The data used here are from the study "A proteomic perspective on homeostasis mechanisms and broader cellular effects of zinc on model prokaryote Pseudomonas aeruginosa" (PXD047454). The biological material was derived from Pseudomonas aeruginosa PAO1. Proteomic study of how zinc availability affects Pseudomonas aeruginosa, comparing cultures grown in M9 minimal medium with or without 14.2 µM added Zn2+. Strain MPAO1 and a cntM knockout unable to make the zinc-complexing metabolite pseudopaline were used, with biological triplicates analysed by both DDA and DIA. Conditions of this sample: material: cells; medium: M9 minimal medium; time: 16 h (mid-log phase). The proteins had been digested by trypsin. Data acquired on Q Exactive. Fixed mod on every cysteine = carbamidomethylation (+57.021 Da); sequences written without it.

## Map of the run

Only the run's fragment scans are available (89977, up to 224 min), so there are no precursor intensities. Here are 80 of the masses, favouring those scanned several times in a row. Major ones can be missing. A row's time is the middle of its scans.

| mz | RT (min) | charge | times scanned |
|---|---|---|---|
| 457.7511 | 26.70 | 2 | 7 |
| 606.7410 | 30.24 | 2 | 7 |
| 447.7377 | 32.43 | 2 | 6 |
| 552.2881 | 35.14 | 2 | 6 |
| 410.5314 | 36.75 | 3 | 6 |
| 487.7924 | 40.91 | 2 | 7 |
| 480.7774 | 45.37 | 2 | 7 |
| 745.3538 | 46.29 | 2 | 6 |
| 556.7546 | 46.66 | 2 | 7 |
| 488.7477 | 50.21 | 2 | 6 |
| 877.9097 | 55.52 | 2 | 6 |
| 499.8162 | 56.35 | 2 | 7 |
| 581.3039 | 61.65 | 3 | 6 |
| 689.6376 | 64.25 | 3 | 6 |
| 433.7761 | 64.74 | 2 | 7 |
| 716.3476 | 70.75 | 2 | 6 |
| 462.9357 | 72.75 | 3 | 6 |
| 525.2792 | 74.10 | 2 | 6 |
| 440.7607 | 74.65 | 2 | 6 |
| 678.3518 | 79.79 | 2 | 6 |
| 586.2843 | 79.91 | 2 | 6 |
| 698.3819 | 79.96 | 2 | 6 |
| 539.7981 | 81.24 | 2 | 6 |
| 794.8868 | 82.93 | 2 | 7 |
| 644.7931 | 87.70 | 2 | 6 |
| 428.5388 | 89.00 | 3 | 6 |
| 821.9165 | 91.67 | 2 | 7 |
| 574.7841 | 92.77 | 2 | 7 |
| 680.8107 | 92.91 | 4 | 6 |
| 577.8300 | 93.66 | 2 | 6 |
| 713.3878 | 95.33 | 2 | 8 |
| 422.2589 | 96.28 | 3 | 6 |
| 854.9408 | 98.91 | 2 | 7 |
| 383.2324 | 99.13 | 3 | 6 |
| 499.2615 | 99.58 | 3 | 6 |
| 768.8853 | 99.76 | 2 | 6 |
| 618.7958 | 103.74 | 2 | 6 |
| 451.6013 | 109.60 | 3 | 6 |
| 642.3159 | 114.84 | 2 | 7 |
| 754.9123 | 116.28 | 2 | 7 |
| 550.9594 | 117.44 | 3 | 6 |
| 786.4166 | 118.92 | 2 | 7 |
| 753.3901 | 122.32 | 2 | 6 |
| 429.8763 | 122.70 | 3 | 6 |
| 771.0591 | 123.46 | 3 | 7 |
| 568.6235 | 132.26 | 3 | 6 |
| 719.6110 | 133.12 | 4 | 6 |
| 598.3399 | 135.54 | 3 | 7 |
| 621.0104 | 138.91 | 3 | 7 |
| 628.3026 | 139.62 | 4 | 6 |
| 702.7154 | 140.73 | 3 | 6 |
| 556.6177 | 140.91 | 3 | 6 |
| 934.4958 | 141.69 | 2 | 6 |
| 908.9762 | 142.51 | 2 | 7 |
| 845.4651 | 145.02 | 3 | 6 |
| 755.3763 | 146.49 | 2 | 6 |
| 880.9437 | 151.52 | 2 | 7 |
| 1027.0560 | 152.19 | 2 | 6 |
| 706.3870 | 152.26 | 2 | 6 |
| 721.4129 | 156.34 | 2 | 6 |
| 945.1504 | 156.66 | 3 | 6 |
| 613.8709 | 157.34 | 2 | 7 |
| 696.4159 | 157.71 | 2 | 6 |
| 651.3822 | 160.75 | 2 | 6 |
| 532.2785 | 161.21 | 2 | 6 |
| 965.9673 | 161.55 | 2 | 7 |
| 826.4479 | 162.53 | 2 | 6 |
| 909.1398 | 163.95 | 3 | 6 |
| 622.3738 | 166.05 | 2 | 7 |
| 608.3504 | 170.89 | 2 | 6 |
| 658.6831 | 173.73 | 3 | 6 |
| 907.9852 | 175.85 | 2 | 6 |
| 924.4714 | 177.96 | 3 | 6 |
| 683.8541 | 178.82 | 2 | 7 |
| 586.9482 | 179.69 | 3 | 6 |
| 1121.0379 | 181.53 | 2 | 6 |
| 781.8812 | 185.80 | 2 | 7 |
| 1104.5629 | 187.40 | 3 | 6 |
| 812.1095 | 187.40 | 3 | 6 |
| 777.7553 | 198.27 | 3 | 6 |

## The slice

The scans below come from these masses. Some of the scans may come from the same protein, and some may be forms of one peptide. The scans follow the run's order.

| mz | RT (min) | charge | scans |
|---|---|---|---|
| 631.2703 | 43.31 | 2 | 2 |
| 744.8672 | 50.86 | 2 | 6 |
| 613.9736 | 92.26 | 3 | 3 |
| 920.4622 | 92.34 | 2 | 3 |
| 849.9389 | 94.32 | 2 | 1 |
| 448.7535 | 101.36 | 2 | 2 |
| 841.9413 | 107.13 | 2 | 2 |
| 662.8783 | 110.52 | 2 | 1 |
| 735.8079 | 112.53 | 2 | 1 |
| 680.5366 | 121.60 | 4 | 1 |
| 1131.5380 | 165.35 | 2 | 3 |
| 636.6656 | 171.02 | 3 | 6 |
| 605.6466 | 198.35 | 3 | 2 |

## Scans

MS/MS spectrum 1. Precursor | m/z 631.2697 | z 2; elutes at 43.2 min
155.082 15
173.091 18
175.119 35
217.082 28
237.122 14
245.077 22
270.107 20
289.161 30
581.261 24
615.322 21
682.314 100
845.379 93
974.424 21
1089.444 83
What each peak is:
  175.119 y1
  289.161 y2
  581.261 y4
  682.314 y5
  845.379 y6
  974.424 y7
  1089.444 y8
  173.091 b2
  155.082 b2-H2O
  270.107 b3-H2O
  217.082 internal-TD
  245.077 internal-DE
Match: ATDEYTYENR
Conf.: very high
Lower-ranked matches: nothing close
From: Glucans biosynthesis glucosyltransferase H (opgH, Q9HUA6)

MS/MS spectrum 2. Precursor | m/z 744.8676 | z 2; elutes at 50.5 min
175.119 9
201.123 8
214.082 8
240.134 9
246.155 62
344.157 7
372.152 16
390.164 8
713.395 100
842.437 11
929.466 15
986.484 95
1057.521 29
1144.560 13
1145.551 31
What each peak is:
  175.119 y1
  246.155 y2
  713.395 y7
  842.437 y8
  929.466 y9
  1144.560 y12
  201.123 b2
  986.484 b11
  1057.521 b12
  344.157 y3-NH3
  240.134 b3-H2O
Match: ISGSSAGSEPIAADAR
Conf.: very high
Lower-ranked matches: nothing close
From: Glucans biosynthesis glucosyltransferase H (opgH, Q9HUA6)

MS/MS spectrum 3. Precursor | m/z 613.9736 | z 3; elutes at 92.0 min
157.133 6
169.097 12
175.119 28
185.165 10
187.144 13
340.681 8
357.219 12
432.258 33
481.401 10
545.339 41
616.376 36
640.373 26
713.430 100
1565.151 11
What each peak is:
  175.119 y1
  432.258 y4
  545.339 y5
  616.376 y6
  713.430 y7
  357.219 y7++
  157.133 a2
  169.097 internal-PA
Match: LAGAEGAAADAGGDPALASVR
Conf.: high
Lower-ranked matches: nothing close
From: Glucans biosynthesis glucosyltransferase H (opgH, Q9HUA6)

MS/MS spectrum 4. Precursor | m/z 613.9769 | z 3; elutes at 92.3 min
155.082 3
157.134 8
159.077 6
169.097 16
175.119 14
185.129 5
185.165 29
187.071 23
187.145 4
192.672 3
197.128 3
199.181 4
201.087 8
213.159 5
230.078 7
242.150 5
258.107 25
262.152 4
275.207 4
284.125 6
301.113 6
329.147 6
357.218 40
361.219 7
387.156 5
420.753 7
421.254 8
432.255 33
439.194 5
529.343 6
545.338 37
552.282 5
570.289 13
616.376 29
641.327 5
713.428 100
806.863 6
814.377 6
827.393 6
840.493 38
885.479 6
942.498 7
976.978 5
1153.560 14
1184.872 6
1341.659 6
Same precursor as scan 3 and at about the same time. The peaks in common include scan 3's y1, y4, y5, y6, y7 and y7++.
What each peak is:
  175.119 y1
  361.219 y3
  432.255 y4
  545.338 y5
  616.376 y6
  713.428 y7
  357.218 y7++
  885.479 y9
  942.498 y10
  1341.659 y15
  185.129 b2
  242.150 b3
  570.289 b7
  641.327 b8
  827.393 b10
  552.282 b7-H2O
  157.134 a2
  159.077 internal-AS
  169.097 internal-PA
  187.071 internal-EG
  201.087 internal-AE
  230.078 internal-GGD
  258.107 internal-GAE
  284.125 internal-DPA
  301.113 internal-DAGG
  329.147 internal-AGAE
Match: LAGAEGAAADAGGDPALASVR
Conf.: very high
Lower-ranked matches: nothing close
From: Glucans biosynthesis glucosyltransferase H (opgH, Q9HUA6)

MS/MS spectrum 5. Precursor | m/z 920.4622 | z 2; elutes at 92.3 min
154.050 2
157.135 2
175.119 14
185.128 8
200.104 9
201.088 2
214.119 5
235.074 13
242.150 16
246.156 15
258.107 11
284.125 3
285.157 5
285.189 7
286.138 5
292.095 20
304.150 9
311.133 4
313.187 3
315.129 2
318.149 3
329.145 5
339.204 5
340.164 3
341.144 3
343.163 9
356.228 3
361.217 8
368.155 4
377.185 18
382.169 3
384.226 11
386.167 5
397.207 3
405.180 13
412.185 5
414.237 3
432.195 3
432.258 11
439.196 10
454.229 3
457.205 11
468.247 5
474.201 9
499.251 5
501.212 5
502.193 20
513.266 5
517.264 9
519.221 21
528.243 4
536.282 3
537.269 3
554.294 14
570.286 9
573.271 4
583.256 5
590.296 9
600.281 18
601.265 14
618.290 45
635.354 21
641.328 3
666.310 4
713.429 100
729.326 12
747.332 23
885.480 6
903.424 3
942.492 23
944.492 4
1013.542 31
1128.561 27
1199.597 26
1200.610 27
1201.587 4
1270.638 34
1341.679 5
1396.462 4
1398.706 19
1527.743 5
Same neutral mass as scan 4, at another charge and at about the same time. Shared peaks include scan 4's b8, y1, y3, y4, y7, y9, y10 and y15.
What each peak is:
  175.119 y1
  361.217 y3
  432.258 y4
  713.429 y7
  885.480 y9
  942.492 y10
  1013.542 y11
  1128.561 y12
  1199.597 y13
  1270.638 y14
  1341.679 y15
  1398.706 y16
  1527.743 y17
  185.128 b2
  242.150 b3
  313.187 b4
  499.251 b6
  570.286 b7
  641.328 b8
  157.135 a2
  200.104 internal-AGA
  201.088 internal-AE
  214.119 internal-AAA
  258.107 internal-GAE
  284.125 internal-DPA
  315.129 internal-GAEG
  329.145 internal-AGAE
  341.144 internal-GDPA
  397.207 internal-DPAL
  1200.610 y13 13C
Match: LAGAEGAAADAGGDPALASVR
Conf.: very high
Lower-ranked matches: nothing close
From: Glucans biosynthesis glucosyltransferase H (opgH, Q9HUA6)

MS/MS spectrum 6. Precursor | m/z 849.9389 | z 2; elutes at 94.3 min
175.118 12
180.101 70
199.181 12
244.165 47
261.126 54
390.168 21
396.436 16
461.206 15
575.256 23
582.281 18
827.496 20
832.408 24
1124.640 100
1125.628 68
What each peak is:
  244.165 y2
  827.496 y8
  261.126 b2
  390.168 b3
  461.206 b4
Match: LM[Oxidation]EANPEAGIIQTAPK
Conf.: high
Lower-ranked matches: nothing close
From: Glucans biosynthesis glucosyltransferase H (opgH, Q9HUA6)

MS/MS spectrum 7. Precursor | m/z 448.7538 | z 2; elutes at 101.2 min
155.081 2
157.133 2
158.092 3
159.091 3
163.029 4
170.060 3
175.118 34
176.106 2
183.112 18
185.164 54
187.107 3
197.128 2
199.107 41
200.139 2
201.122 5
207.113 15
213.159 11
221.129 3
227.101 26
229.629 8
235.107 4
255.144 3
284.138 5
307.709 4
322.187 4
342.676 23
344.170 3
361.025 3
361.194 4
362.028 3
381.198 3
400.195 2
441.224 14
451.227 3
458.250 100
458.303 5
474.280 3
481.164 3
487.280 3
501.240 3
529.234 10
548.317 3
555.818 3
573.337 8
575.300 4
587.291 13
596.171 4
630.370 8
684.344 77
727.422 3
What each peak is:
  175.118 y1
  361.194 y2
  458.250 y3
  587.291 y4
  684.344 y5
  342.676 y5++
  213.159 b2
  158.092 y1-NH3
  344.170 y2-NH3
  441.224 y3-NH3
  185.164 a2
  199.107 internal-PE-CO
  227.101 internal-PE
  284.138 internal-PW
  159.091 immonium W
Match: VIPEPWR
Conf.: very high
Lower-ranked matches: nothing close
From: Glucans biosynthesis glucosyltransferase H (opgH, Q9HUA6)

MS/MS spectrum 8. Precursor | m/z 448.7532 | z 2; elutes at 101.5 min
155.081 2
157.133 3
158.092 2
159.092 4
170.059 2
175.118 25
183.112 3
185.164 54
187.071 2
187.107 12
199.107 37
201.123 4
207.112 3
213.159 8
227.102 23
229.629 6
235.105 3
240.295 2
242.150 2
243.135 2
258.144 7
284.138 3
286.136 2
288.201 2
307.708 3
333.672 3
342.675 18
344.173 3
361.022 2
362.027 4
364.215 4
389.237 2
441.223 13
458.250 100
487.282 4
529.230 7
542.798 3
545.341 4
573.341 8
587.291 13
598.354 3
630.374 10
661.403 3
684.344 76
Same precursor as scan 7 and at about the same time. The peaks in common include scan 7's b2, y1, y3, y4, y5 and y5++.
What each peak is:
  175.118 y1
  458.250 y3
  587.291 y4
  684.344 y5
  342.675 y5++
  213.159 b2
  158.092 y1-NH3
  344.173 y2-NH3
  441.223 y3-NH3
  333.672 y5-H2O++
  185.164 a2
  199.107 internal-PE-CO
  227.102 internal-PE
  284.138 internal-PW
  159.092 immonium W
Match: VIPEPWR
Conf.: very high
Lower-ranked matches: nothing close
From: Glucans biosynthesis glucosyltransferase H (opgH, Q9HUA6)

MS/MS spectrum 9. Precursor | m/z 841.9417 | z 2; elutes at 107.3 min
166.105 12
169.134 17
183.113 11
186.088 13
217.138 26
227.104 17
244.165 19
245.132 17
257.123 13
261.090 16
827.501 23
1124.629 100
Relative to scan 6, this peptide measures about 15.99 Da lighter. The peaks in common include that scan's y2 and y8. Moved by the same mass: that scan's b2 to 245.132.
What each peak is:
  244.165 y2
  827.501 y8
  1124.629 y11
  245.132 b2
  217.138 a2
  186.088 internal-AN
  227.104 internal-PE
  261.090 internal-ME
Match: LMEANPEAGIIQTAPK
Conf.: high
Lower-ranked matches: nothing close
From: Glucans biosynthesis glucosyltransferase H (opgH, Q9HUA6)

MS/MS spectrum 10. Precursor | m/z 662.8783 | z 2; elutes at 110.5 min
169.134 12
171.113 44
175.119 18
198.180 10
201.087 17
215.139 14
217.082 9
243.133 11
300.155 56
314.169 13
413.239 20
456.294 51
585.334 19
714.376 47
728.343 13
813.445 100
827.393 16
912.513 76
What each peak is:
  175.119 y1
  456.294 y4
  585.334 y5
  714.376 y6
  813.445 y7
  912.513 y8
  171.113 b2
  300.155 b3
  413.239 b4
  201.087 internal-AE
  215.139 internal-EL-CO
  243.133 internal-EL
  314.169 internal-AEL
Match: VAELVVEEPAIR
Conf.: very high
Lower-ranked matches: nothing close
From: DNA polymerase III subunit chi (holC, O68823)

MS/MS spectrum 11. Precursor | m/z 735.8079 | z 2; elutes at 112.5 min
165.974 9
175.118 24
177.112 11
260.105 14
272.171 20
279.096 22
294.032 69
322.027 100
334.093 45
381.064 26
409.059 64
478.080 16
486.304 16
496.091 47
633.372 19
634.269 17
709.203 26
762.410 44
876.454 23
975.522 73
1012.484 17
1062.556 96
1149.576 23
What each peak is: no ion series assigned
Match: none found

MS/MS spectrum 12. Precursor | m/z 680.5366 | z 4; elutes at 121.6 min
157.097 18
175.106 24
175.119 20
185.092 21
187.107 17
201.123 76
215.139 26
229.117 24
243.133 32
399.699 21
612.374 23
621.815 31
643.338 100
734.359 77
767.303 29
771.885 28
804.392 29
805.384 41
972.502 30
What each peak is: no ion series assigned
Match: unassigned

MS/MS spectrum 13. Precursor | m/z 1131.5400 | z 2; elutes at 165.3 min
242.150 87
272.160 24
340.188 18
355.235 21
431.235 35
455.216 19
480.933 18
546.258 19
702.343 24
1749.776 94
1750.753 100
What each peak is:
  431.235 y4
  546.258 y5
  702.343 y7
  1749.776 y16
  242.150 b2
  355.235 b3
  272.160 internal-LGT
  340.188 internal-PEL
Match: LQLGTPELDDAEMFGVDAQGR
Conf.: high
Lower-ranked matches: nothing close
From: Glucans biosynthesis glucosyltransferase H (opgH, Q9HUA6)

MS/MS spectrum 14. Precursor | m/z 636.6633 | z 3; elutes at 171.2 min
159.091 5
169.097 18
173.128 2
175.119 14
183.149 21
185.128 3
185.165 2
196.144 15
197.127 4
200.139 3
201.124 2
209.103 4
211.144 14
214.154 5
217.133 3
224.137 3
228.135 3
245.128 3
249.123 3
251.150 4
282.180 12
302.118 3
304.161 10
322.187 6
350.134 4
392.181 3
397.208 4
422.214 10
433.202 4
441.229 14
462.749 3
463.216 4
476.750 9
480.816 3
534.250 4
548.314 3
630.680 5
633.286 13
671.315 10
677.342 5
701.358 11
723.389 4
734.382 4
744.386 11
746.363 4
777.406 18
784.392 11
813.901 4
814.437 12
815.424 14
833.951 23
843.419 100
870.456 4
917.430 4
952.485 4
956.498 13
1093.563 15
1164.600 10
What each peak is:
  175.119 y1
  304.161 y2
  433.202 y3
  633.286 y5
  746.363 y6
  843.419 y7
  422.214 y7++
  956.498 y8
  1093.563 y9
  1164.600 y10
  813.901 y14++
  870.456 y15++
  169.097 b2
  282.180 b3
  744.386 b7
  815.424 b8
  952.485 b9
  476.750 b9++
  183.149 internal-PL-CO
  185.128 internal-LA
  209.103 internal-AH
  211.144 internal-PL
  251.150 internal-HL
  322.187 internal-LAH
  350.134 internal-ADY
  392.181 internal-DYL
  397.208 internal-PLAD
  463.216 internal-LADY
Match: APLADYLAHLPLAEEER
Conf.: high
Lower-ranked matches: nothing close
From: Glucans biosynthesis glucosyltransferase H (opgH, Q9HUA6)

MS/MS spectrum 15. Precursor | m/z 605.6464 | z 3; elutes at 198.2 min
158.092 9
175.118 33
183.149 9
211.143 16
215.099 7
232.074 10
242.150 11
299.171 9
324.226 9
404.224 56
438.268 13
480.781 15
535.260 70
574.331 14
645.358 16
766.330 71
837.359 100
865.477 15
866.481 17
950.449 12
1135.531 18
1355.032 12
What each peak is:
  175.118 y1
  404.224 y4
  535.260 y5
  766.330 y7
  837.359 y8
  950.449 y9
  1135.531 y11
  242.150 b3
  865.477 b9
  158.092 y1-NH3
  183.149 internal-PL-CO
  211.143 internal-PL
  232.074 internal-AC
  299.171 internal-LNA
  324.226 internal-PLL
  438.268 internal-PLLN
Match: AAVDPLLNALACAMGTAR
Conf.: high
Lower-ranked matches: nothing close
From: Glucans biosynthesis glucosyltransferase H (opgH, Q9HUA6)

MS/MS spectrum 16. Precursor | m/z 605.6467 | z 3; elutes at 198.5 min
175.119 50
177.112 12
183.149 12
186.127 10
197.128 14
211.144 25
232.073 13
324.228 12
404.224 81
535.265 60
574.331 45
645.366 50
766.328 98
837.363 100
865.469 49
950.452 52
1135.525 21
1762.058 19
Same precursor as scan 15 and at about the same time. Recurring here: that scan's b9, y1, y4, y5, y7, y8, y9 and y11.
What each peak is:
  175.119 y1
  404.224 y4
  535.265 y5
  766.328 y7
  837.363 y8
  950.452 y9
  1135.525 y11
  865.469 b9
  183.149 internal-PL-CO
  211.144 internal-PL
  232.073 internal-AC
  324.228 internal-PLL
Match: AAVDPLLNALACAMGTAR
Conf.: high
Lower-ranked matches: nothing close
From: Glucans biosynthesis glucosyltransferase H (opgH, Q9HUA6)

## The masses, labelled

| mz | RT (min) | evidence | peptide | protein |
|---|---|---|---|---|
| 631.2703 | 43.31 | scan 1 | ATDEYTYENR | opgH |
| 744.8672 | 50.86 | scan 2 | ISGSSAGSEPIAADAR | opgH |
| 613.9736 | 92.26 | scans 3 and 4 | LAGAEGAAADAGGDPALASVR | opgH |
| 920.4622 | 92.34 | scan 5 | LAGAEGAAADAGGDPALASVR | opgH |
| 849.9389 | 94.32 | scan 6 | LM[Oxidation]EANPEAGIIQTAPK | opgH |
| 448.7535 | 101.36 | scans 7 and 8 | VIPEPWR | opgH |
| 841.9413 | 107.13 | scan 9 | LMEANPEAGIIQTAPK | opgH |
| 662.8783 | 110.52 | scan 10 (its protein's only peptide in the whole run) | VAELVVEEPAIR | holC (rests on one peptide) |
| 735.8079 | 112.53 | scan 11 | unknown | - |
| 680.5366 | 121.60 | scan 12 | unknown | - |
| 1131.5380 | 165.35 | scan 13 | LQLGTPELDDAEMFGVDAQGR | opgH |
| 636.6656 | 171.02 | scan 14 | APLADYLAHLPLAEEER | opgH |
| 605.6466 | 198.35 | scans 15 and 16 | AAVDPLLNALACAMGTAR | opgH |

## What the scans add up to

- Scans 1, 2, 3, 4, 5, 6, 7, 8, 9, 13, 14, 15 and 16: 8 peptides of Glucans biosynthesis glucosyltransferase H (opgH, Q9HUA6). These scans cover residues 9-25, 41-61, 64-84, 98-104, 231-246, 365-380, 733-742 and 753-770 of its 861 residues.